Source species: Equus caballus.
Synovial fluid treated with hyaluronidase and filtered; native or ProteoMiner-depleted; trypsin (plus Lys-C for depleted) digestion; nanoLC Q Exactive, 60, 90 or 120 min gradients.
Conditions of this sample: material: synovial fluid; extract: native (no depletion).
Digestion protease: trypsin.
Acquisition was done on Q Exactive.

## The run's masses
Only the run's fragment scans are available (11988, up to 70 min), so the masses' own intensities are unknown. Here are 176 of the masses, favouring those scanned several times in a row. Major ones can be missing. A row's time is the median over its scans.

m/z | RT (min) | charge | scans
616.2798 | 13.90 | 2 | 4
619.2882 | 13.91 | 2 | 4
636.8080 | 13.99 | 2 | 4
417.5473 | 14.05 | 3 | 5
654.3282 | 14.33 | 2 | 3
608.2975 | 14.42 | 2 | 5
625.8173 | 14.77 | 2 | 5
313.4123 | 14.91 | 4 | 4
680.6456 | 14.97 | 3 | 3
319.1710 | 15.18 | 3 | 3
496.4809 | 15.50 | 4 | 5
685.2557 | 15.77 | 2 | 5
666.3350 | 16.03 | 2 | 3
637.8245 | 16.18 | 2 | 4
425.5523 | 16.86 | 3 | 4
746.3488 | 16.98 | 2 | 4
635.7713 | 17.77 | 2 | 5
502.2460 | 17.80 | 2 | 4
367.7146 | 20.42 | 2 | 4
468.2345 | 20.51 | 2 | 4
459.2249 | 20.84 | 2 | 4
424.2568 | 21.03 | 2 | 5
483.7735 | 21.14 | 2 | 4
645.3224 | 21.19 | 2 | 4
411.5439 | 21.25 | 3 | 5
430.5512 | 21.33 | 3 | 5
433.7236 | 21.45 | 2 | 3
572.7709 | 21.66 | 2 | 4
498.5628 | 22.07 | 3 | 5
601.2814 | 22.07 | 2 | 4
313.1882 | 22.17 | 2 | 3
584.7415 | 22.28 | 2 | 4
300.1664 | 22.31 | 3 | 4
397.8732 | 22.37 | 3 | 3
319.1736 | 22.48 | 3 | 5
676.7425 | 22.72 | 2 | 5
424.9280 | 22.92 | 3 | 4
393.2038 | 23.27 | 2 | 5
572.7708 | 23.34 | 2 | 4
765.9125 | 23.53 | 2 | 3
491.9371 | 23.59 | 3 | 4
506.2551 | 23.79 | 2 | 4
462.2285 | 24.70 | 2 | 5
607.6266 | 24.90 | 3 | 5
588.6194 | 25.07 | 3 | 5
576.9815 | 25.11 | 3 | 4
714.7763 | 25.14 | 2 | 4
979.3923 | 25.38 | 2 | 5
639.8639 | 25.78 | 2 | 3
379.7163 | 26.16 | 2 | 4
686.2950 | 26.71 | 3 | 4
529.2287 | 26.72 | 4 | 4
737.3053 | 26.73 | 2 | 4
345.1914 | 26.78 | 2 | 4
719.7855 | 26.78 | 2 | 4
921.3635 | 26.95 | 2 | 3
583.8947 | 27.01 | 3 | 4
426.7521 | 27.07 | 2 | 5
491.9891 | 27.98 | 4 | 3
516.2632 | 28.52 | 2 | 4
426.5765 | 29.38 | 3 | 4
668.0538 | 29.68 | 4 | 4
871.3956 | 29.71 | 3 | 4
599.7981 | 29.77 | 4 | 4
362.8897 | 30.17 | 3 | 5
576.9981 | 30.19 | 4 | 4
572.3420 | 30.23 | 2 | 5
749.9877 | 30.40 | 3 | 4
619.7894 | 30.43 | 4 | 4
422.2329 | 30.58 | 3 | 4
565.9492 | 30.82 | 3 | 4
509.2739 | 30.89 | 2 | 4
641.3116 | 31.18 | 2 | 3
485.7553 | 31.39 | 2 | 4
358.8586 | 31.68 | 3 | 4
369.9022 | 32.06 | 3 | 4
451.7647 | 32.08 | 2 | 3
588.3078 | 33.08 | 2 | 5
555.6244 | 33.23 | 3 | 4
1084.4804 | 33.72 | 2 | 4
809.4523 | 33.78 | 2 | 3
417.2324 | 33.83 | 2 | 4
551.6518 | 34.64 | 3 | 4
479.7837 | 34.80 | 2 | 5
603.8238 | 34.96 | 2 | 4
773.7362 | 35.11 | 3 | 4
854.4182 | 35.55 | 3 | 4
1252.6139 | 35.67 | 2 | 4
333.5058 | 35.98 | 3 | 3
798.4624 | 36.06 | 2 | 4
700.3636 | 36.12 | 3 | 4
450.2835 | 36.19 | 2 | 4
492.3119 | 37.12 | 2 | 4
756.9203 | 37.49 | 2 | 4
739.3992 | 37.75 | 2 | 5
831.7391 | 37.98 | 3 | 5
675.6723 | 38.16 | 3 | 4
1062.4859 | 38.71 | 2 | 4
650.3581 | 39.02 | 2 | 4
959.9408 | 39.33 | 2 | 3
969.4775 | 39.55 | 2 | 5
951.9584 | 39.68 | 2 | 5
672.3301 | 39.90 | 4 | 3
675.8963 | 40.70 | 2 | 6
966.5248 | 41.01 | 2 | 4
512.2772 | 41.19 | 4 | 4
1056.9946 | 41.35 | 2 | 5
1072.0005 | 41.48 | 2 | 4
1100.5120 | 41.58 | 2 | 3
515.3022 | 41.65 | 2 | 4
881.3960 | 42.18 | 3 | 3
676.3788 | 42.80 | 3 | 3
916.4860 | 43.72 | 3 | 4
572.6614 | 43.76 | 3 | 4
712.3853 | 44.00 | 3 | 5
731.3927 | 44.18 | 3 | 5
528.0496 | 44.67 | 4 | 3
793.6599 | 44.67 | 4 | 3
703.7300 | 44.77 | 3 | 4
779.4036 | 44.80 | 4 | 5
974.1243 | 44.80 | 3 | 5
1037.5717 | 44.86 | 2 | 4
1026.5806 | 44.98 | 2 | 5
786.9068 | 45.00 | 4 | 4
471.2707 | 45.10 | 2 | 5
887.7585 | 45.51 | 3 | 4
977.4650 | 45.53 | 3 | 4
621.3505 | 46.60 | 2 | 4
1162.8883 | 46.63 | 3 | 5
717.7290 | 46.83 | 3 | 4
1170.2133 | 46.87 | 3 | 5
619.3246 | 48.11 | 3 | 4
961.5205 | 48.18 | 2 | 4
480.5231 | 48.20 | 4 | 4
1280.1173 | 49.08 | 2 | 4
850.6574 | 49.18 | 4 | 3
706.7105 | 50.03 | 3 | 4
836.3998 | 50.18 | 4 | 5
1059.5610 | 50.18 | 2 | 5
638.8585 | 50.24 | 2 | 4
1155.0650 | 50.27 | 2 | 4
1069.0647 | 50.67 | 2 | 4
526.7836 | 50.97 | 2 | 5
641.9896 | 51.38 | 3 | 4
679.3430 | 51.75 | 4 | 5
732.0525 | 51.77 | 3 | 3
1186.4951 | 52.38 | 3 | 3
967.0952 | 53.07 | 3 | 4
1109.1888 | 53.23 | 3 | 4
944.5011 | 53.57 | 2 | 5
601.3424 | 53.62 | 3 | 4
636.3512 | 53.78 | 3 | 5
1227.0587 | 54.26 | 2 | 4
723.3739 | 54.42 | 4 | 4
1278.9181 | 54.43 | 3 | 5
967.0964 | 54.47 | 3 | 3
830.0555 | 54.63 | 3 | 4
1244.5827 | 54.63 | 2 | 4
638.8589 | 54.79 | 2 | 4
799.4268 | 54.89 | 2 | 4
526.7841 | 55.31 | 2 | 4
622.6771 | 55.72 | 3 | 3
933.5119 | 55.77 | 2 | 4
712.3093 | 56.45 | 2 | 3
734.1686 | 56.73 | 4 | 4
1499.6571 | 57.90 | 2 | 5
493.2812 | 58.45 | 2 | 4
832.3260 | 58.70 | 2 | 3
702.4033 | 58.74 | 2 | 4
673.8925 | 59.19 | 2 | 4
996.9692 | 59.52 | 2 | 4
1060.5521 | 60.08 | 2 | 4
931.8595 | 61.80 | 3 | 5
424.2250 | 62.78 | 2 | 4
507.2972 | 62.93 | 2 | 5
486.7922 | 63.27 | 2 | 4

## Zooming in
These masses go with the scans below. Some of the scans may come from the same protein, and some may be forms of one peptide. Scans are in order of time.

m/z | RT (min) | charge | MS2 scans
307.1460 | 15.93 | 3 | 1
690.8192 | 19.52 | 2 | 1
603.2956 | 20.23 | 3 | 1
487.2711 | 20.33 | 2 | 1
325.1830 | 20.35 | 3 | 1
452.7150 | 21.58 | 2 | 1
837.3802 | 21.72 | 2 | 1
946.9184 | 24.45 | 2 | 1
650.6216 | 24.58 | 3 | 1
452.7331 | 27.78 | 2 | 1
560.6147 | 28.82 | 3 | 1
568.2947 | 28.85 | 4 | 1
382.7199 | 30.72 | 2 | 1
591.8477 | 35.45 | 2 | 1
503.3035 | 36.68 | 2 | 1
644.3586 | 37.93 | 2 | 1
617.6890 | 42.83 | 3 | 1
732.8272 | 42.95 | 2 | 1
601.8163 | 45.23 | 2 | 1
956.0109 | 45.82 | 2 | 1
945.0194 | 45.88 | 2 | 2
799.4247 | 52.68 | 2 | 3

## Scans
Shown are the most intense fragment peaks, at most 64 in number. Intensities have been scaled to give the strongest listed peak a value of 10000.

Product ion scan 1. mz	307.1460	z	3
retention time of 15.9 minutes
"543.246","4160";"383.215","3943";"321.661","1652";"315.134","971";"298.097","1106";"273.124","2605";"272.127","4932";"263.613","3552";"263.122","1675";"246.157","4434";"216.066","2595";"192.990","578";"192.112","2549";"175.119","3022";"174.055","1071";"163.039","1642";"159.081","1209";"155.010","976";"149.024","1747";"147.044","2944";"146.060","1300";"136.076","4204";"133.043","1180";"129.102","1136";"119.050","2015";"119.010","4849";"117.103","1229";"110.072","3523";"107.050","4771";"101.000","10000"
Interpreted peaks: 175.119 -> y1 +R | 246.157 -> y2 +A | 383.215 -> y3 +H | 192.112 -> y3 2+ | 543.246 -> y4 +C(+57.02) | 272.127 -> y4 2+ | 321.661 -> y5 2+ +V | 263.613 -> y4-NH3 2+ | 298.097 -> int C(+57.02)H | 110.072 -> imm(H) | 133.043 -> imm(C(cam)) | 136.076 -> imm(Y)
First choice: NYVC(+57.02)HAR (prob. 99%)
Source protein: Interleukin-1 receptor accessory protein (IL1RAP, F7AWQ9)

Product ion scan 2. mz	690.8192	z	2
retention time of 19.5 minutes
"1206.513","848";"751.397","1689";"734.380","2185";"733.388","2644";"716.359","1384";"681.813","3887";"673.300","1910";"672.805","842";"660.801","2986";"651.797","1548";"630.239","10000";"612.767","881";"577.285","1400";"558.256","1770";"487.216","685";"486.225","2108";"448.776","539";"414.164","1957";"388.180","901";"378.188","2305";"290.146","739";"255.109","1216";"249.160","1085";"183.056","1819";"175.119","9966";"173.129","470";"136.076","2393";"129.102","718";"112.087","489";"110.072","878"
Interpreted peaks: 175.119 -> y1 +R | 290.146 -> y2 +D | 751.397 -> y6 | 414.164 -> b3 +YID(+21.98) | 630.239 -> b5 +TD | 1206.513 -> b10 | 733.388 -> y6-H2O | 249.160 -> a2 | 681.813 -> parent-H2O 2+ | 577.285 -> int PAHRD | 110.072 -> imm(H) | 112.087 -> imm(R-NH3) | 136.076 -> imm(Y)
First choice: YIDTDPAHRDR, carrying a sodium ion in place of a proton (+21.982 Da) at an undetermined site (prob. 40%)
Source protein: Gelsolin (GSN, Q28372), if the peptide is right

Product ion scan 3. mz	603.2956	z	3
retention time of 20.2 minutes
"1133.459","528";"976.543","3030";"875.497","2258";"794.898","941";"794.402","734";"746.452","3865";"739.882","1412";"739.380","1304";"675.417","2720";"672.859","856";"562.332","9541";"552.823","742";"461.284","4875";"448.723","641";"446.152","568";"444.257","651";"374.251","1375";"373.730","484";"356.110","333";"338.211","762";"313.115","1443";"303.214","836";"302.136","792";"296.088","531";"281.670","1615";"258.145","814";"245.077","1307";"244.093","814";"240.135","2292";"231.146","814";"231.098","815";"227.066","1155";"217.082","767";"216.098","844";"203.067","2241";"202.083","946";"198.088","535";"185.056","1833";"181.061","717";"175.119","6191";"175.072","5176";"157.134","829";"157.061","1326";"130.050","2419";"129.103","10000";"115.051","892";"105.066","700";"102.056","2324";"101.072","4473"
Interpreted peaks: 175.119 -> y1 +R | 303.214 -> y2 +K | 374.251 -> y3 +A | 461.284 -> y4 +S | 231.146 -> y4 2+ | 562.332 -> y5 +T | 281.670 -> y5 2+ | 675.417 -> y6 +L | 338.211 -> y6 2+ | 746.452 -> y7 +A | 373.730 -> y7 2+ | 875.497 -> y8 +E | 976.543 -> y9 +T | 552.823 -> y10 2+ +K | 739.380 -> y13 2+ +DEE | 203.067 -> b2 +DS | 446.152 -> b4 +QD | 1133.459 -> b10 | 444.257 -> y4-NH3 | 672.859 -> y12-H2O 2+ | 794.402 -> y14-H2O 2+ | 794.898 -> y14-NH3 2+ | 185.056 -> b2-H2O | 313.115 -> b3-H2O | 175.072 -> a2 | 198.088 -> int SQ-H2O | 216.098 -> int SQ | 217.082 -> int DE-CO | 227.066 -> int DE-H2O | 231.098 -> int TE | 240.135 -> int EK-H2O | 244.093 -> int QD | 245.077 -> int DE | 258.145 -> int EK | 302.136 -> int TEA | 101.072 -> imm(Q) | 102.056 -> imm(E) | 739.882 -> y13 2+ M+1
First choice: DSQDEEKTEALTSAKR (prob. 99%)
Source protein: Gelsolin (GSN, Q28372)

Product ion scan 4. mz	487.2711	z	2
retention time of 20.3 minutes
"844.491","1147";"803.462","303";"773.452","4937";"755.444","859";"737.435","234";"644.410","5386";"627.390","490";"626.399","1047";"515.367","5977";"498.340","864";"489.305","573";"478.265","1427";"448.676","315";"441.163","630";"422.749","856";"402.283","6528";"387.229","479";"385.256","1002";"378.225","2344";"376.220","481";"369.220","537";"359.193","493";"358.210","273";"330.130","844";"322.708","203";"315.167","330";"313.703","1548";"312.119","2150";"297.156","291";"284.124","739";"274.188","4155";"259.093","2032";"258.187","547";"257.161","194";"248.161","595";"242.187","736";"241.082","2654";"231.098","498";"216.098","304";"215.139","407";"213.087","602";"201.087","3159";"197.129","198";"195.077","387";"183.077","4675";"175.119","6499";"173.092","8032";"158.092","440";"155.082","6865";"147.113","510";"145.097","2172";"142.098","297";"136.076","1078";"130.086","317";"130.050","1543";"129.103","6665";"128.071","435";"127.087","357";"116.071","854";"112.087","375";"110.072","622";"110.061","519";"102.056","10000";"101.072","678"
Interpreted peaks: 175.119 -> y1 +R | 274.188 -> y2 +V | 402.283 -> y3 +K | 515.367 -> y4 +L | 258.187 -> y4 2+ | 644.410 -> y5 +E | 322.708 -> y5 2+ | 773.452 -> y6 +E | 387.229 -> y6 2+ | 844.491 -> y7 +A | 422.749 -> y7 2+ | 201.087 -> b2 +EA | 330.130 -> b3 +E | 158.092 -> y1-NH3 | 257.161 -> y2-NH3 | 385.256 -> y3-NH3 | 498.340 -> y4-NH3 | 626.399 -> y5-H2O | 313.703 -> y5-H2O 2+ | 755.444 -> y6-H2O | 378.225 -> y6-H2O 2+ | 183.077 -> b2-H2O | 312.119 -> b3-H2O | 441.163 -> b4-H2O | 102.056 -> a1 | 173.092 -> a2 | 478.265 -> parent-H2O 2+ | 231.098 -> int EE-CO | 241.082 -> int EE-H2O | 242.187 -> int LK | 259.093 -> int EE | 112.087 -> imm(R-NH3)
First choice: EAEELKVR (prob. 99%)
Source protein: Complement C3 (C3, A0A9L0RG95)

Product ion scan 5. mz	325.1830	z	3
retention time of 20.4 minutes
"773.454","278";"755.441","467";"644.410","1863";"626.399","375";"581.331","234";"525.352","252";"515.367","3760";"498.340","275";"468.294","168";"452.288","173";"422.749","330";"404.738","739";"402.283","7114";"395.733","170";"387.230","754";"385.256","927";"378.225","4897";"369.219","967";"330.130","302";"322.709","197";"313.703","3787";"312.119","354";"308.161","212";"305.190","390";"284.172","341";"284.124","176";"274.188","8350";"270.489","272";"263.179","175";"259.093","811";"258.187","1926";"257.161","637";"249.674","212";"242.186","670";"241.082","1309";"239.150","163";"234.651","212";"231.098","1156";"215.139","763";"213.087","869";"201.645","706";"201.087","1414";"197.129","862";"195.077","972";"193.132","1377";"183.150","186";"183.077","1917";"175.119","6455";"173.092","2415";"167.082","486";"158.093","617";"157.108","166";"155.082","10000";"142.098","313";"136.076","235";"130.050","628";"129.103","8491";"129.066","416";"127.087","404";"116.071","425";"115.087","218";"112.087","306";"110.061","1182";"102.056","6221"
Same neutral mass as scan 4, at another charge and at about the same time. The peaks in common include that scan's y3, y4, y4 2+, y5, y5 2+, y6, y6 2+ and y7 2+.
Interpreted peaks: 175.119 -> y1 +R | 274.188 -> y2 +V | 402.283 -> y3 +K | 201.645 -> y3 2+ | 515.367 -> y4 +L | 258.187 -> y4 2+ | 644.410 -> y5 +E | 322.709 -> y5 2+ | 773.454 -> y6 +E | 387.230 -> y6 2+ | 422.749 -> y7 2+ +A | 201.087 -> b2 +EA | 330.130 -> b3 +E | 157.108 -> y1-H2O | 158.093 -> y1-NH3 | 257.161 -> y2-NH3 | 385.256 -> y3-NH3 | 193.132 -> y3-NH3 2+ | 498.340 -> y4-NH3 | 249.674 -> y4-NH3 2+ | 626.399 -> y5-H2O | 313.703 -> y5-H2O 2+ | 755.441 -> y6-H2O | 378.225 -> y6-H2O 2+ | 183.077 -> b2-H2O | 312.119 -> b3-H2O | 102.056 -> a1 | 173.092 -> a2 | 231.098 -> int EE-CO | 241.082 -> int EE-H2O | 242.186 -> int LK | 259.093 -> int EE | 112.087 -> imm(R-NH3)
First choice: EAEELKVR (prob. 99%)
Source protein: Complement C3 (C3, A0A9L0RG95)

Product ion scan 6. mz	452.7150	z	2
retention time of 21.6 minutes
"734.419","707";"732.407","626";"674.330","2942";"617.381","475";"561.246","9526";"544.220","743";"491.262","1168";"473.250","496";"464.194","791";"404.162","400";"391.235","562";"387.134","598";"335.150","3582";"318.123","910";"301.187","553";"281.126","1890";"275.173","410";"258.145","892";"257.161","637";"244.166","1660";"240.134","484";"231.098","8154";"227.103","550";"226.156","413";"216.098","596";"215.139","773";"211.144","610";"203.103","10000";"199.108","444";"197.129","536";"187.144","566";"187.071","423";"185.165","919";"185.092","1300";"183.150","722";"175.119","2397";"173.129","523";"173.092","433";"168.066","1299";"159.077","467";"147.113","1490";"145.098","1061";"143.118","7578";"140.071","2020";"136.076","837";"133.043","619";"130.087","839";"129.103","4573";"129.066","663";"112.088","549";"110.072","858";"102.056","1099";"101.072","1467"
Interpreted peaks: 175.119 -> y1 +R | 335.150 -> y2 +C(+57.02) | 464.194 -> y3 +E | 561.246 -> y4 +P | 281.126 -> y4 2+ | 674.330 -> y5 +L | 231.098 -> b2 +TE | 318.123 -> y2-NH3 | 544.220 -> y4-NH3 | 203.103 -> a2 | 183.150 -> int LP-CO | 199.108 -> int PE-CO | 211.144 -> int LP | 227.103 -> int PE | 387.134 -> int PEC(+57.02) | 102.056 -> imm(E) | 112.088 -> imm(R-NH3) | 133.043 -> imm(C(cam))
First choice: TELPEC(+57.02)R (prob. 99%)
Source protein: Beta-2-glycoprotein 1 (APOH, F6Z041)

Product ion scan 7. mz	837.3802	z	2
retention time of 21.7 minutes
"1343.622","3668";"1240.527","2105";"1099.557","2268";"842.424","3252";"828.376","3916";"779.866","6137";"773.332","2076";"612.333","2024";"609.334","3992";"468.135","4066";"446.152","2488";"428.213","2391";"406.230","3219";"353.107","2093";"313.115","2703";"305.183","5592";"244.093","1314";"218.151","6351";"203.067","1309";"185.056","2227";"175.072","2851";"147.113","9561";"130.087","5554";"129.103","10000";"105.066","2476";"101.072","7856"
Against scan 3, this peptide measures about 134.12 Da lighter. Shared peaks include that scan's b2 and b4. Shifted by that mass: scan 3's y9 to 842.424 (y8 here).
Interpreted peaks: 147.113 -> y1 +K | 218.151 -> y2 +A | 305.183 -> y3 +S | 406.230 -> y4 +T | 842.424 -> y8 | 1099.557 -> y10 +EK | 1343.622 -> y12 +DE | 779.866 -> y14 2+ +SQ | 203.067 -> b2 +DS | 446.152 -> b4 +QD | 129.103 -> y1-H2O | 130.087 -> y1-NH3 | 185.056 -> b2-H2O | 313.115 -> b3-H2O | 175.072 -> a2 | 828.376 -> parent-H2O 2+ | 244.093 -> int QD | 101.072 -> imm(Q)
First choice: DSQDEEKTEALTSAK + a sodium ion in place of a proton (+21.982 Da) (site open) (prob. 90%)
Source protein: Gelsolin (GSN, Q28372)

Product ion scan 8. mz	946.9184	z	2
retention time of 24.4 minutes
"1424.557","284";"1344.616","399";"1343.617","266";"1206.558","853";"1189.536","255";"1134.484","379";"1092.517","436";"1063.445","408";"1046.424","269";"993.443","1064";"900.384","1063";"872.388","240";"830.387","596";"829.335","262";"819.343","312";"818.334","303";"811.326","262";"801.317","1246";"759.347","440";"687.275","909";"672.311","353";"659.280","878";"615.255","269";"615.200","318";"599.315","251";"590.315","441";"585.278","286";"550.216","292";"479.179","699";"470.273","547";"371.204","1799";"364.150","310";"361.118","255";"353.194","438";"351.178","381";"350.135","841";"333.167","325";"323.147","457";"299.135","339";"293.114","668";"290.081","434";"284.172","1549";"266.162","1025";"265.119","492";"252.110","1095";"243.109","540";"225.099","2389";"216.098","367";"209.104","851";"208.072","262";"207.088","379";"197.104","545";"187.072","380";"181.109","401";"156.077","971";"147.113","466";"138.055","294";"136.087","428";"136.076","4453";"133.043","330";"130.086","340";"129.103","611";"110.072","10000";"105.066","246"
Interpreted peaks: 147.113 -> y1 +K | 284.172 -> y2 +H | 371.204 -> y3 +S | 470.273 -> y4 +V | 599.315 -> y5 +E | 759.347 -> y6 +C(+57.02) | 830.387 -> y7 +A | 993.443 -> y8 +Y | 1092.517 -> y9 +V | 1206.558 -> y10 +N | 1343.617 -> y11 +H | 672.311 -> y11 2+ | 187.072 -> b2 +AD | 350.135 -> b3 +Y | 479.179 -> b4 +E | 550.216 -> b5 +A | 687.275 -> b6 +H | 801.317 -> b7 +N | 900.384 -> b8 +V | 1063.445 -> b9 +Y | 1134.484 -> b10 +A | 129.103 -> y1-H2O | 130.086 -> y1-NH3 | 266.162 -> y2-H2O | 353.194 -> y3-H2O | 1189.536 -> y10-NH3 | 1046.424 -> b9-NH3 | 659.280 -> a6 | 872.388 -> a8 | 181.109 -> int AH-CO | 197.104 -> int SH-CO | 207.088 -> int SH-H2O | 209.104 -> int AH | 225.099 -> int SH | 252.110 -> int HN | 265.119 -> int YE-CO | 290.081 -> int C(+57.02)E | 293.114 -> int YE | 323.147 -> int AHN | 351.178 -> int HNV | 361.118 -> int AC(+57.02)E | 364.150 -> int YEA | 110.072 -> imm(H) | 133.043 -> imm(C(cam)) | 136.076 -> imm(Y) | 1344.616 -> y11 M+1
First choice: ADYEAHNVYAC(+57.02)EVSHK (prob. 99%)
Source protein: Ig-like domain-containing protein (A0A3Q2LJM7)

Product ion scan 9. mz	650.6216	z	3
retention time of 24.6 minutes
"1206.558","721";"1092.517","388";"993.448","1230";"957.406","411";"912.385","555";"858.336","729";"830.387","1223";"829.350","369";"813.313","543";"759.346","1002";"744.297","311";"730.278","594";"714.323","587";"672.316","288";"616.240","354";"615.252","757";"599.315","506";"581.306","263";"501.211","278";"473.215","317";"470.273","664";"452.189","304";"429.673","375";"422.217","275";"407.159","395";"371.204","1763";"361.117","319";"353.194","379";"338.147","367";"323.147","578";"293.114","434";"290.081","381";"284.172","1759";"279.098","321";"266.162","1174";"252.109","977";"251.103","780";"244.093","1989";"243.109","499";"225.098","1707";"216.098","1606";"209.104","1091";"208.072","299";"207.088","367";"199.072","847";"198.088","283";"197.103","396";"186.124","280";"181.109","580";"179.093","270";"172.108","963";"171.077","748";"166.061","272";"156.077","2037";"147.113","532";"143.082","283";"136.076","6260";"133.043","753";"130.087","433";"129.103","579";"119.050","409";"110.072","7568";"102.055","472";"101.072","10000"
Relative to scan 8, the neutral mass is about 57.02 Da heavier. Shared peaks include scan 8's y4, y5, y6, y7, y8, y9, y10 and y11 2+. Moved by the same mass: that scan's b2 to 244.093, b3 to 407.159, b6 to 744.297, b7 to 858.336, b8 to 957.406.
Interpreted peaks: 147.113 -> y1 +K | 284.172 -> y2 +H | 371.204 -> y3 +S | 470.273 -> y4 +V | 599.315 -> y5 +E | 759.346 -> y6 +C(+57.02) | 830.387 -> y7 +A | 993.448 -> y8 +Y | 1092.517 -> y9 +V | 1206.558 -> y10 +N | 672.316 -> y11 2+ +H | 244.093 -> b2 +(+57.02)-AD | 407.159 -> b3 +Y | 744.297 -> b6 +EAH | 858.336 -> b7 +N | 429.673 -> b7 2+ | 957.406 -> b8 +V | 129.103 -> y1-H2O | 130.087 -> y1-NH3 | 266.162 -> y2-H2O | 353.194 -> y3-H2O | 581.306 -> y5-H2O | 101.072 -> a1 | 216.098 -> a2 | 181.109 -> int AH-CO | 197.103 -> int SH-CO | 207.088 -> int SH-H2O | 209.104 -> int AH | 225.098 -> int SH | 251.103 -> int DY-CO | 252.109 -> int HN | 279.098 -> int DY | 290.081 -> int C(+57.02)E | 293.114 -> int YE | 323.147 -> int AHN | 338.147 -> int EAH | 361.117 -> int AC(+57.02)E | 422.217 -> int AHNV | 452.189 -> int EAHN | 501.211 -> int YEAH | 102.055 -> imm(E) | 110.072 -> imm(H) | 133.043 -> imm(C(cam)) | 136.076 -> imm(Y)
First choice: (+57.02)-ADYEAHNVYAC(+57.02)EVSHK (prob. 65%); AD(+57.02)YEAHNVYAC(+57.02)EVSHK (prob. 5%)
Localization is not certain.
Source protein: Ig-like domain-containing protein (A0A3Q2LJM7), if the peptide is right

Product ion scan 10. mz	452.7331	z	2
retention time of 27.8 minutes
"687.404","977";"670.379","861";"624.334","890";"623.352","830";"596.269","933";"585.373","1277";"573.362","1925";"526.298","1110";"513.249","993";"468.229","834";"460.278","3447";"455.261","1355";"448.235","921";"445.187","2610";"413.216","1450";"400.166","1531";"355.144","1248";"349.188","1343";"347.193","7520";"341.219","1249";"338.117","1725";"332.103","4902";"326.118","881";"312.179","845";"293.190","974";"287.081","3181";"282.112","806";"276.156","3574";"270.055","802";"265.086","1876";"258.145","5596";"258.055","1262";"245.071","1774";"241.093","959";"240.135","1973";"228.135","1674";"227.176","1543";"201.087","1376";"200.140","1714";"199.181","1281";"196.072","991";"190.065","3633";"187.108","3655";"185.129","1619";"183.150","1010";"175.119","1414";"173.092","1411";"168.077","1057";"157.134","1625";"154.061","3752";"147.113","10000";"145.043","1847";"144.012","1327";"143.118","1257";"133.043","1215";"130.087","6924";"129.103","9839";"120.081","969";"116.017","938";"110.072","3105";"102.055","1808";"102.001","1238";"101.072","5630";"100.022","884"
Interpreted peaks: 147.113 -> y1 +K | 276.156 -> y2 +E | 347.193 -> y3 +A | 460.278 -> y4 +L | 573.362 -> y5 +L | 687.404 -> y6 +N | 332.103 -> b2 +(+57.02)-C(+57.02)N | 445.187 -> b3 +L | 129.103 -> y1-H2O | 130.087 -> y1-NH3 | 258.145 -> y2-H2O | 670.379 -> y6-NH3 | 190.065 -> a1 | 341.219 -> int NLL | 102.055 -> imm(E) | 133.043 -> imm(C(cam))
First choice: (+57.02)-C(+57.02)NLLAEK (prob. 90%)
Source protein: Alpha-2-HS-glycoprotein (AHSG, A0A5F5Q0V8)

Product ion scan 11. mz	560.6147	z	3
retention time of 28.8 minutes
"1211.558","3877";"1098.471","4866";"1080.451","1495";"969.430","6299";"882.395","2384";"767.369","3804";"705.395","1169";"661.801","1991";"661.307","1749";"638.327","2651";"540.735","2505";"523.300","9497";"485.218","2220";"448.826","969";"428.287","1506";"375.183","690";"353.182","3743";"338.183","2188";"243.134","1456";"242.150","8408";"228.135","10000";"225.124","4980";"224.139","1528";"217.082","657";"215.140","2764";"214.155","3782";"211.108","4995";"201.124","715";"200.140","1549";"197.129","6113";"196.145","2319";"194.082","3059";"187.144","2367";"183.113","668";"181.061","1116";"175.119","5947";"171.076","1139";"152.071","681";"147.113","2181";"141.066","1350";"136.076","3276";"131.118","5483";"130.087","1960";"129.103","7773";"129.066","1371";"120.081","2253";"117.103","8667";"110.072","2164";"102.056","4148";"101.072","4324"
Interpreted peaks: 175.119 -> y1 +R | 338.183 -> y2 +Y | 523.300 -> y4 +GK | 638.327 -> y5 +D | 767.369 -> y6 +E | 882.395 -> y7 +D | 969.430 -> y8 +S | 485.218 -> y8 2+ | 1098.471 -> y9 +E | 1211.558 -> y10 +L | 228.135 -> b2 +VQ | 375.183 -> y6-H2O 2+ | 540.735 -> y9-H2O 2+ | 661.307 -> y11-H2O 2+ | 661.801 -> y11-NH3 2+ | 211.108 -> b2-NH3 | 200.140 -> a2 | 214.155 -> int QL-CO | 215.140 -> int LE-CO | 217.082 -> int ES | 225.124 -> int LE-H2O | 242.150 -> int QL | 243.134 -> int LE | 101.072 -> imm(Q) | 102.056 -> imm(E) | 136.076 -> imm(Y)
First choice: VQLQLESDEDGKYR (prob. 99%)
Source protein: Lipid-binding serum glycoprotein N-terminal domain-containing protein (LOC111769984, A0A9L0SGN5)

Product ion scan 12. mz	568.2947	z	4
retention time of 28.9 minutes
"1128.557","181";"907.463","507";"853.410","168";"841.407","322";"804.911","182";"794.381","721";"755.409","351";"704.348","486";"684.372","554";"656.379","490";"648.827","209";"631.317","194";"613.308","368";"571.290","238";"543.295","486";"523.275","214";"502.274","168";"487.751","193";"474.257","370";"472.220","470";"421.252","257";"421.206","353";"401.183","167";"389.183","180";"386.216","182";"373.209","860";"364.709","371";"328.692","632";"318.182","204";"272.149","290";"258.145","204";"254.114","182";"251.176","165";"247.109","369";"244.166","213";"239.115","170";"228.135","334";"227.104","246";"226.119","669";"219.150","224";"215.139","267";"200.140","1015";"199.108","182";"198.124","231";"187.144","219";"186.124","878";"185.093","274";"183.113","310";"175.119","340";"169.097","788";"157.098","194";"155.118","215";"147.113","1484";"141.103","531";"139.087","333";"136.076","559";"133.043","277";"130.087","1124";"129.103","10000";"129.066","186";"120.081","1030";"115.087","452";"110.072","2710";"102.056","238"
Interpreted peaks: 147.113 -> y1 +K | 373.209 -> y3 +PE | 474.257 -> y4 +T | 704.348 -> y6 +TE | 841.407 -> y7 +H | 421.206 -> y7 2+ | 1128.557 -> y10 +SSL | 613.308 -> y11 2+ +P | 648.827 -> y12 2+ +A | 631.317 -> b5 | 523.275 -> b9 2+ | 129.103 -> y1-H2O | 130.087 -> y1-NH3 | 258.145 -> y2-H2O | 226.119 -> b2-NH3 | 389.183 -> int PQY | 102.056 -> imm(E) | 110.072 -> imm(H) | 136.076 -> imm(Y)
First choice: (+57.02)-GKPQYMVLAPSSLHTETPEK (prob. 30%)
Source protein: Alpha-2-macroglobulin (A2M, F6QAD8), if the peptide is right

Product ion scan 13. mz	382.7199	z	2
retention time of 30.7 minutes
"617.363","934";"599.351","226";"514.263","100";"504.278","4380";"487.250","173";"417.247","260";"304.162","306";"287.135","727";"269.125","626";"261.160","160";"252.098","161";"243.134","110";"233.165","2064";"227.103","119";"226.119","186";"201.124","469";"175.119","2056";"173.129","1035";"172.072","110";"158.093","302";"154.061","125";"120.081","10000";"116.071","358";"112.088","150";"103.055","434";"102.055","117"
Interpreted peaks: 261.160 -> y2 +NK | 417.247 -> y4 +VG | 617.363 -> y6 +SL | 504.278 -> b5 | 599.351 -> y6-H2O | 172.072 -> int GN | 173.129 -> int SL-CO | 201.124 -> int SL | 120.081 -> imm(F)
First choice: FSLVGNK (prob. 50%); FLSVGNK (prob. 15%)
The peaks leave doubt about the order of one residue pair.
Source protein: Host cell factor 1 (HCFC1, F6TVL2), if the peptide is right

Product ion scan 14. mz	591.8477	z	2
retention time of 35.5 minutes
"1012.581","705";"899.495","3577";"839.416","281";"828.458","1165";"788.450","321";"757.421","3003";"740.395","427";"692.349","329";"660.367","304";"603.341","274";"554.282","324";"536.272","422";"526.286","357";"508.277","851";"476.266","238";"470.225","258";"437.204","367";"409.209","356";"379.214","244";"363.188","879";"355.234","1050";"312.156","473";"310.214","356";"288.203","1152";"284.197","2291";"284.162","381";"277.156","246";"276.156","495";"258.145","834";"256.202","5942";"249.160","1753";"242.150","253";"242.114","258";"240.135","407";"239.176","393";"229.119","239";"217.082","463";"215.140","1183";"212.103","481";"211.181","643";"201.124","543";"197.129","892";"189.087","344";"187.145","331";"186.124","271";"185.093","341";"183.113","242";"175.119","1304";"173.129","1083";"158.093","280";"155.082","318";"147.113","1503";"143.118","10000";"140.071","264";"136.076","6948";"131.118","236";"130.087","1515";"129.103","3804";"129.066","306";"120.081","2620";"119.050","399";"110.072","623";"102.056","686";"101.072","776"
Interpreted peaks: 175.119 -> y1 +R | 288.203 -> y2 +L | 603.341 -> y5 +SVE | 660.367 -> y6 +G | 757.421 -> y7 +P | 379.214 -> y7 2+ | 828.458 -> y8 +A | 899.495 -> y9 +A | 1012.581 -> y10 +L | 284.197 -> b2 +(+57.02)-LL | 355.234 -> b3 +A | 158.093 -> y1-NH3 | 740.395 -> y7-NH3 | 143.118 -> a1 | 256.202 -> a2 | 155.082 -> int PG | 201.124 -> int VE-CO | 229.119 -> int VE | 240.135 -> int AAP | 242.114 -> int PGS | 470.225 -> int PGSVE | 102.056 -> imm(E)
First choice: (+57.02)-LLAAPGSVELR (prob. 85%)
Source protein: Alpha-2-macroglobulin (A2M, F6RI47)

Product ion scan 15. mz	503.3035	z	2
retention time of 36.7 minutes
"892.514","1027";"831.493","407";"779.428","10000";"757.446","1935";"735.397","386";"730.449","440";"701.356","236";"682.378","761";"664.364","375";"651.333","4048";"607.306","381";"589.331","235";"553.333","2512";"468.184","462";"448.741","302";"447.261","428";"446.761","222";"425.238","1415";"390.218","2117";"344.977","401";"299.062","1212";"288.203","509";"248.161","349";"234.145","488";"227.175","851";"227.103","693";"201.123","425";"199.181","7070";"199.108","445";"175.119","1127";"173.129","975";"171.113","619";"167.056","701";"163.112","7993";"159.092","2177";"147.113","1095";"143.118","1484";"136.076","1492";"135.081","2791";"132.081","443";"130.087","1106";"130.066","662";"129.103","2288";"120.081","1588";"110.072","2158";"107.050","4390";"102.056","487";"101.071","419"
Interpreted peaks: 147.113 -> y1 +K | 248.161 -> y2 +T | 682.378 -> y6 | 779.428 -> y7 +P | 390.218 -> y7 2+ | 892.514 -> y8 +L | 446.761 -> y8 2+ | 227.175 -> b2 +IL | 129.103 -> y1-H2O | 130.087 -> y1-NH3 | 201.123 -> y4-NH3 2+ | 664.364 -> y6-H2O | 199.181 -> a2
First choice: ILPELGITK, carrying a sodium ion in place of a proton (+21.982 Da) at an undetermined site (prob. 90%)
Source protein: Serpin family A member 1 (SERPINA1, F7CYP1)

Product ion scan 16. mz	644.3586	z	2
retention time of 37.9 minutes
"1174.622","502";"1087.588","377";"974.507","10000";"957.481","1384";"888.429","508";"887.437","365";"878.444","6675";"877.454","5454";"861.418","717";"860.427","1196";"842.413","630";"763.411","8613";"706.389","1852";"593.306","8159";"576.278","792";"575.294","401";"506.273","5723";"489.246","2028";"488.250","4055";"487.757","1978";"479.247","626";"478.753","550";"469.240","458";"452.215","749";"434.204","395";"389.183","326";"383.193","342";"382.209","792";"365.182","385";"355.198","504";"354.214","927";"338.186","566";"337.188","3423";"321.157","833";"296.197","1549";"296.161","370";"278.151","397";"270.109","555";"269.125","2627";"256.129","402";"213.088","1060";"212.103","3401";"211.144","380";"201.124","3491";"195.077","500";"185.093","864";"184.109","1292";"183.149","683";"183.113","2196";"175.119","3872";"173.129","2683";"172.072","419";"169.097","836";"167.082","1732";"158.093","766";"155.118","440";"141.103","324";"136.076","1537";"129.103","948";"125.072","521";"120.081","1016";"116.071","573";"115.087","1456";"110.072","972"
Interpreted peaks: 175.119 -> y1 +R | 338.186 -> y2 +Y | 506.273 -> y4 +PA | 593.306 -> y5 +S | 706.389 -> y6 +L | 763.411 -> y7 +G | 382.209 -> y7 2+ | 877.454 -> y8 +N | 974.507 -> y9 +P | 487.757 -> y9 2+ | 1087.588 -> y10 +L | 1174.622 -> y11 +S | 201.124 -> b2 +LS | 158.093 -> y1-NH3 | 321.157 -> y2-NH3 | 489.246 -> y4-NH3 | 575.294 -> y5-H2O | 576.278 -> y5-NH3 | 860.427 -> y8-NH3 | 957.481 -> y9-NH3 | 478.753 -> y9-H2O 2+ | 479.247 -> y9-NH3 2+ | 183.113 -> b2-H2O | 296.197 -> b3-H2O | 173.129 -> a2 | 141.103 -> int PA-CO | 167.082 -> int SP-H2O | 169.097 -> int PA | 172.072 -> int NG | 183.149 -> int LP-CO | 184.109 -> int PN-CO | 185.093 -> int SP | 211.144 -> int LP | 212.103 -> int PN | 256.129 -> int SPA | 269.125 -> int PNG | 355.198 -> int GLSP | 469.240 -> int PNGLS | 136.076 -> imm(Y)
First choice: LSLPNGLSPAYR (prob. 99%)
Source protein: Alpha-2-HS-glycoprotein (AHSG, A0A5F5Q0V8)

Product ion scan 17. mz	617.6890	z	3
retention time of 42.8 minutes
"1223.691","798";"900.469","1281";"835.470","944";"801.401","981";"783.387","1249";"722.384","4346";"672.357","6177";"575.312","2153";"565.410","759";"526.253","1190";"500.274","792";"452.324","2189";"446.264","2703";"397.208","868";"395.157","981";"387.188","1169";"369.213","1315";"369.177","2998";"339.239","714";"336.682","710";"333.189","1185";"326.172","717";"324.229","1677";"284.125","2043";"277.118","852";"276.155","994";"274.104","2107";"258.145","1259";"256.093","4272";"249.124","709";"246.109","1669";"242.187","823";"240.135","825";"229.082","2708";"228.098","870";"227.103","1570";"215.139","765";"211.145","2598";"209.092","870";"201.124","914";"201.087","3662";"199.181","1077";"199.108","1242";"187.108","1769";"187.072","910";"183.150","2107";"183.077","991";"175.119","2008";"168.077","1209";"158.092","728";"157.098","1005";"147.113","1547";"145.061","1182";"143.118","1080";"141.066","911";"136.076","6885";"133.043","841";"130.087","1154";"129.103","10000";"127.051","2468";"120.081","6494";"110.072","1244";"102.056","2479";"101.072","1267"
Interpreted peaks: 147.113 -> y1 +K | 276.155 -> y2 +E | 446.264 -> y4 +GL | 672.357 -> y6 +PE | 336.682 -> y6 2+ | 801.401 -> y7 +E | 900.469 -> y8 +V | 1223.691 -> y11 +PLL | 274.104 -> b2 +(+57.02)-DT | 387.188 -> b3 +I | 500.274 -> b4 +I | 129.103 -> y1-H2O | 130.087 -> y1-NH3 | 258.145 -> y2-H2O | 783.387 -> y7-H2O | 256.093 -> b2-H2O | 369.177 -> b3-H2O | 145.061 -> a1 | 246.109 -> a2 | 284.125 -> int PEG | 324.229 -> int PLL | 326.172 -> int VEP | 339.239 -> int IKP | 397.208 -> int PEGL | 452.324 -> int IIKP | 526.253 -> int PEGLE | 102.056 -> imm(E)
First choice: (+57.02)-DTIIKPLLVEPEGLEK (prob. 75%)
Source protein: Alpha-2-macroglobulin (A2M, F6RI47), if the peptide is right

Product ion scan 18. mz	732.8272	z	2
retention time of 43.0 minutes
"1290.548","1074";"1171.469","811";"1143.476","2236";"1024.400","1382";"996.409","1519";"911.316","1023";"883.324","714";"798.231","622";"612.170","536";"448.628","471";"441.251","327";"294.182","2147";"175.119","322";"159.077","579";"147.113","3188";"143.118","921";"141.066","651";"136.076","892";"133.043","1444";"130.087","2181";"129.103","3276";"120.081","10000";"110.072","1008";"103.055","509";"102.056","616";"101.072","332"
Interpreted peaks: 147.113 -> y1 +K | 294.182 -> y2 +F | 441.251 -> y3 +F | 612.170 -> b5 | 798.231 -> b7 +EG | 911.316 -> b8 +I | 1024.400 -> b9 +L | 1171.469 -> b10 +F | 129.103 -> y1-H2O | 130.087 -> y1-NH3 | 883.324 -> a8 | 996.409 -> a9 | 1143.476 -> a10 | 101.072 -> imm(Q) | 102.056 -> imm(E) | 120.081 -> imm(F) | 133.043 -> imm(C(cam))
First choice: GEC(+57.02)QDEGILFFK with a sodium ion in place of a proton (+21.982 Da) (unlocalised) (prob. 90%)
Source protein: Hemopexin (HPX, F6X1I8)

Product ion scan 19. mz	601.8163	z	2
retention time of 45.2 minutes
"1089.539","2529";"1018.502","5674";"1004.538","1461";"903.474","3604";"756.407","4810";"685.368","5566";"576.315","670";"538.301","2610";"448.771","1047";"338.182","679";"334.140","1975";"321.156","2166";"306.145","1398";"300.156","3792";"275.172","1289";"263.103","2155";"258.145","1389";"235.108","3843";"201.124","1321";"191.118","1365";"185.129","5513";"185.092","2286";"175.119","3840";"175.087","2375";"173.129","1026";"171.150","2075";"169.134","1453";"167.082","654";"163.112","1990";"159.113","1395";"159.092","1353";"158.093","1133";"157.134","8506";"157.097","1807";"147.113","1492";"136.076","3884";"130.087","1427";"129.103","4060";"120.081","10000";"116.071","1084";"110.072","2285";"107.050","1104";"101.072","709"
Interpreted peaks: 175.119 -> y1 +R | 338.182 -> y2 +Y | 538.301 -> y4 +SL | 685.368 -> y5 +F | 756.407 -> y6 +A | 903.474 -> y7 +F | 1018.502 -> y8 +D | 1089.539 -> y9 +A | 185.129 -> b2 +LA | 300.156 -> b3 +D | 158.093 -> y1-NH3 | 321.156 -> y2-NH3 | 157.134 -> a2 | 173.129 -> int SL-CO | 201.124 -> int SL | 235.108 -> int FS | 263.103 -> int DF | 306.145 -> int AFS | 334.140 -> int ADF | 120.081 -> imm(F) | 136.076 -> imm(Y)
First choice: LADFAFSLYR (prob. 99%)
Source protein: Serpin family A member 1 (SERPINA1, F7CYP1)

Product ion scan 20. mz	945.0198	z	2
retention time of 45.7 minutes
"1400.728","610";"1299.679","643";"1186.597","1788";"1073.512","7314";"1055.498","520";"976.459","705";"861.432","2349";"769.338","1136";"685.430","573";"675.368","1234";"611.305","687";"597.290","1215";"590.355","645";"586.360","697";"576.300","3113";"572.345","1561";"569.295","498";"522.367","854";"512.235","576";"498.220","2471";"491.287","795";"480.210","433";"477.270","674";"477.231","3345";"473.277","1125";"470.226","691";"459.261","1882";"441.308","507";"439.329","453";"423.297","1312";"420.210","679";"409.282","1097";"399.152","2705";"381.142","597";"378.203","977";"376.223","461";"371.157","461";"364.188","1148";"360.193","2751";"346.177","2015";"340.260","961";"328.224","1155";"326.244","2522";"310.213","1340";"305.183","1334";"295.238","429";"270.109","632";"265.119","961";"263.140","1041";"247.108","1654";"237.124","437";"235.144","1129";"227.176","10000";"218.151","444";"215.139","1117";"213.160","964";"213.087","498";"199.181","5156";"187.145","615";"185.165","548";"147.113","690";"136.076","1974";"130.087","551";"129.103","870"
Interpreted peaks: 147.113 -> y1 +K | 218.151 -> y2 +A | 305.183 -> y3 +S | 420.210 -> y4 +D | 477.231 -> y5 +G | 576.300 -> y6 +V | 675.368 -> y7 +V | 861.432 -> y9 +GE | 976.459 -> y10 +D | 1073.512 -> y11 +P | 1186.597 -> y12 +L | 1299.679 -> y13 +I | 1400.728 -> y14 +T | 227.176 -> b2 +LL | 326.244 -> b3 +V | 590.355 -> b5 +YT | 129.103 -> y1-H2O | 130.087 -> y1-NH3 | 1055.498 -> y11-H2O | 572.345 -> b5-H2O | 685.430 -> b6-H2O | 199.181 -> a2 | 185.165 -> int LV-CO | 187.145 -> int TI-CO | 213.087 -> int PD | 213.160 -> int LV | 215.139 -> int TI | 235.144 -> int VY-CO | 237.124 -> int YT-CO | 247.108 -> int YT-H2O | 263.140 -> int VY | 265.119 -> int YT | 270.109 -> int PDG | 310.213 -> int TIL-H2O | 328.224 -> int TIL | 346.177 -> int VYT-H2O | 360.193 -> int YTI-H2O | 364.188 -> int VYT | 376.223 -> int LVY | 378.203 -> int YTI | 399.152 -> int PDGE | 477.270 -> int LVYT | 491.287 -> int YTIL | 498.220 -> int PDGEV | 597.290 -> int PDGEVV | 136.076 -> imm(Y)
First choice: LLVYTILPDGEVVGDSAK (prob. 99%)
Source protein: Alpha-2-macroglobulin (A2M, F6RI47)

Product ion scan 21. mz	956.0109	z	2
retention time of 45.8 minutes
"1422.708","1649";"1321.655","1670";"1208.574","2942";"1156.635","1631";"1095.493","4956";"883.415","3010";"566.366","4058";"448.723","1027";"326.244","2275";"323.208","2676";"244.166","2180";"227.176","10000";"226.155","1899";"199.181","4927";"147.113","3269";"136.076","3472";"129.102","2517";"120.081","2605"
Interpreted peaks: 147.113 -> y1 +K | 883.415 -> y9 | 1095.493 -> y11 +PD | 1208.574 -> y12 +L | 1321.655 -> y13 +I | 1422.708 -> y14 +T | 227.176 -> b2 +LL | 326.244 -> b3 +V | 129.102 -> y1-H2O | 199.181 -> a2 | 136.076 -> imm(Y)
First choice: LLVYTILPDGEVVGDSAK with a sodium ion in place of a proton (+21.982 Da) (unlocalised) (prob. 40%)
Source protein: Alpha-2-macroglobulin (A2M, F6RI47), if the peptide is right

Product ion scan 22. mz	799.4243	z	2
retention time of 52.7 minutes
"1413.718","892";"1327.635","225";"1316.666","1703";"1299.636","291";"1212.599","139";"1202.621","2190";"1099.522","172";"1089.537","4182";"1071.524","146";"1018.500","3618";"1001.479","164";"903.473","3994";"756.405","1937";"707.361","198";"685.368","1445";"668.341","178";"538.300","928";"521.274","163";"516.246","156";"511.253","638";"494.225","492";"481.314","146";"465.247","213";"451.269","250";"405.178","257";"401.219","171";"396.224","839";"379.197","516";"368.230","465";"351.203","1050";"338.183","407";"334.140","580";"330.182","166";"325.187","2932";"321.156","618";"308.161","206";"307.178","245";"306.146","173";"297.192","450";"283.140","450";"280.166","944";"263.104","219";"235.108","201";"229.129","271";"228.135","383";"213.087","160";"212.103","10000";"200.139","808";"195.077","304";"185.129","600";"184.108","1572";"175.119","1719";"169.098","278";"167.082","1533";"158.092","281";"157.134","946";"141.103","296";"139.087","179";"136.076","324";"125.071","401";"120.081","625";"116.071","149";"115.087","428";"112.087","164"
Against scan 19, the neutral mass is about 395.22 Da heavier. Recurring here: that scan's y1, y2, y4, y5, y6, y7, y8 and y9.
Interpreted peaks: 175.119 -> y1 +R | 338.183 -> y2 +Y | 451.269 -> y3 +L | 538.300 -> y4 +S | 685.368 -> y5 +F | 756.405 -> y6 +A | 903.473 -> y7 +F | 1018.500 -> y8 +D | 1089.537 -> y9 +A | 1202.621 -> y10 +L | 1316.666 -> y11 +N | 1413.718 -> y12 +P | 707.361 -> y12 2+ | 185.129 -> b2 +IA | 396.224 -> b4 +PN | 158.092 -> y1-NH3 | 321.156 -> y2-NH3 | 521.274 -> y4-NH3 | 668.341 -> y5-NH3 | 1001.479 -> y8-NH3 | 1071.524 -> y9-H2O | 1299.636 -> y11-NH3 | 379.197 -> b4-NH3 | 157.134 -> a2 | 368.230 -> a4 | 141.103 -> int AP-CO | 169.098 -> int AP | 184.108 -> int PN-CO | 200.139 -> int NL-CO | 212.103 -> int PN | 228.135 -> int NL | 235.108 -> int FS | 263.104 -> int DF | 283.140 -> int APN | 306.146 -> int AFS | 325.187 -> int PNL | 334.140 -> int ADF | 405.178 -> int ADFA | 511.253 -> int FSLY | 112.087 -> imm(R-NH3) | 120.081 -> imm(F) | 136.076 -> imm(Y)
First choice: IAPNLADFAFSLYR (prob. 99%)
Source protein: Serpin family A member 1 (SERPINA1, F7CYP1)

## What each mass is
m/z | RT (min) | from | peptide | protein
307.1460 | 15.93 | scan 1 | NYVC(+57.02)HAR | IL1RAP
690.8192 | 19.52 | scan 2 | YIDTDPAHRDR and a sodium ion in place of a proton (+21.982 Da), position not fixed by the fragments (only a guess) | GSN, if the peptide is right
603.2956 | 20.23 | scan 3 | DSQDEEKTEALTSAKR | GSN
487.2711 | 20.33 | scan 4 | EAEELKVR | Complement C3 (A0A9L0RG95)
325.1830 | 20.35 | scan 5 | EAEELKVR | Complement C3 (A0A9L0RG95)
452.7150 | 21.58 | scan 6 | TELPEC(+57.02)R | APOH
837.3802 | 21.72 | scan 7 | DSQDEEKTEALTSAK with a sodium ion in place of a proton (+21.982 Da) (unlocalised) | GSN
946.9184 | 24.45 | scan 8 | ADYEAHNVYAC(+57.02)EVSHK | Ig-like domain-containing protein (A0A3Q2LJM7)
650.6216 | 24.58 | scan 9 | (+57.02)-ADYEAHNVYAC(+57.02)EVSHK (uncertain) | Ig-like domain-containing protein (A0A3Q2LJM7), if the peptide is right
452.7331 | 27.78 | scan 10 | (+57.02)-C(+57.02)NLLAEK | AHSG
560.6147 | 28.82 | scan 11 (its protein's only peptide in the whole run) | VQLQLESDEDGKYR | Lipid-binding serum glycoprotein N-terminal domain-containing protein (A0A9L0SGN5) (rests on one peptide)
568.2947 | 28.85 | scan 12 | (+57.02)-GKPQYMVLAPSSLHTETPEK (only a guess) | A2M, if the peptide is right
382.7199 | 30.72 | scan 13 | FSLVGNK (only a guess) | HCFC1, if the peptide is right
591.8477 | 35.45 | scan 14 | (+57.02)-LLAAPGSVELR | A2M
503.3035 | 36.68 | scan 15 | ILPELGITK with a sodium ion in place of a proton (+21.982 Da); the site is not settled | SERPINA1
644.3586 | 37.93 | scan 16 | LSLPNGLSPAYR | AHSG
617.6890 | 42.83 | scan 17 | (+57.02)-DTIIKPLLVEPEGLEK (uncertain) | A2M, if the peptide is right
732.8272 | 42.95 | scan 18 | GEC(+57.02)QDEGILFFK with a sodium ion in place of a proton (+21.982 Da); the site is not settled | HPX
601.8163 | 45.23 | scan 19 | LADFAFSLYR | SERPINA1
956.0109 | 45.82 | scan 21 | LLVYTILPDGEVVGDSAK with a sodium ion in place of a proton (+21.982 Da); the site is not settled (only a guess) | A2M, if the peptide is right
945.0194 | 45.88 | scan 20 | LLVYTILPDGEVVGDSAK | A2M
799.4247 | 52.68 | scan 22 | IAPNLADFAFSLYR | SERPINA1

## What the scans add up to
- Scans 3 and 7: 2 peptides of Gelsolin (GSN, Q28372). These scans cover residues 663-678 of its 731 residues. Scan 2 may belong here too.
- Scans 10 and 16: 2 peptides of Alpha-2-HS-glycoprotein (AHSG, A0A5F5Q0V8). These scans cover residues 17-28 and 218-224 of its 363 residues.
- Scans 14 and 20: 2 peptides of Alpha-2-macroglobulin (A2M, F6RI47). These scans cover residues 540-557 and 705-715 of its 1476 residues. Scans 17 and 21 may belong here too.
- Scans 15, 19 and 22: 3 peptides of Serpin family A member 1 (SERPINA1, F7CYP1). These scans cover residues 53-66 and 329-337 of its 421 residues.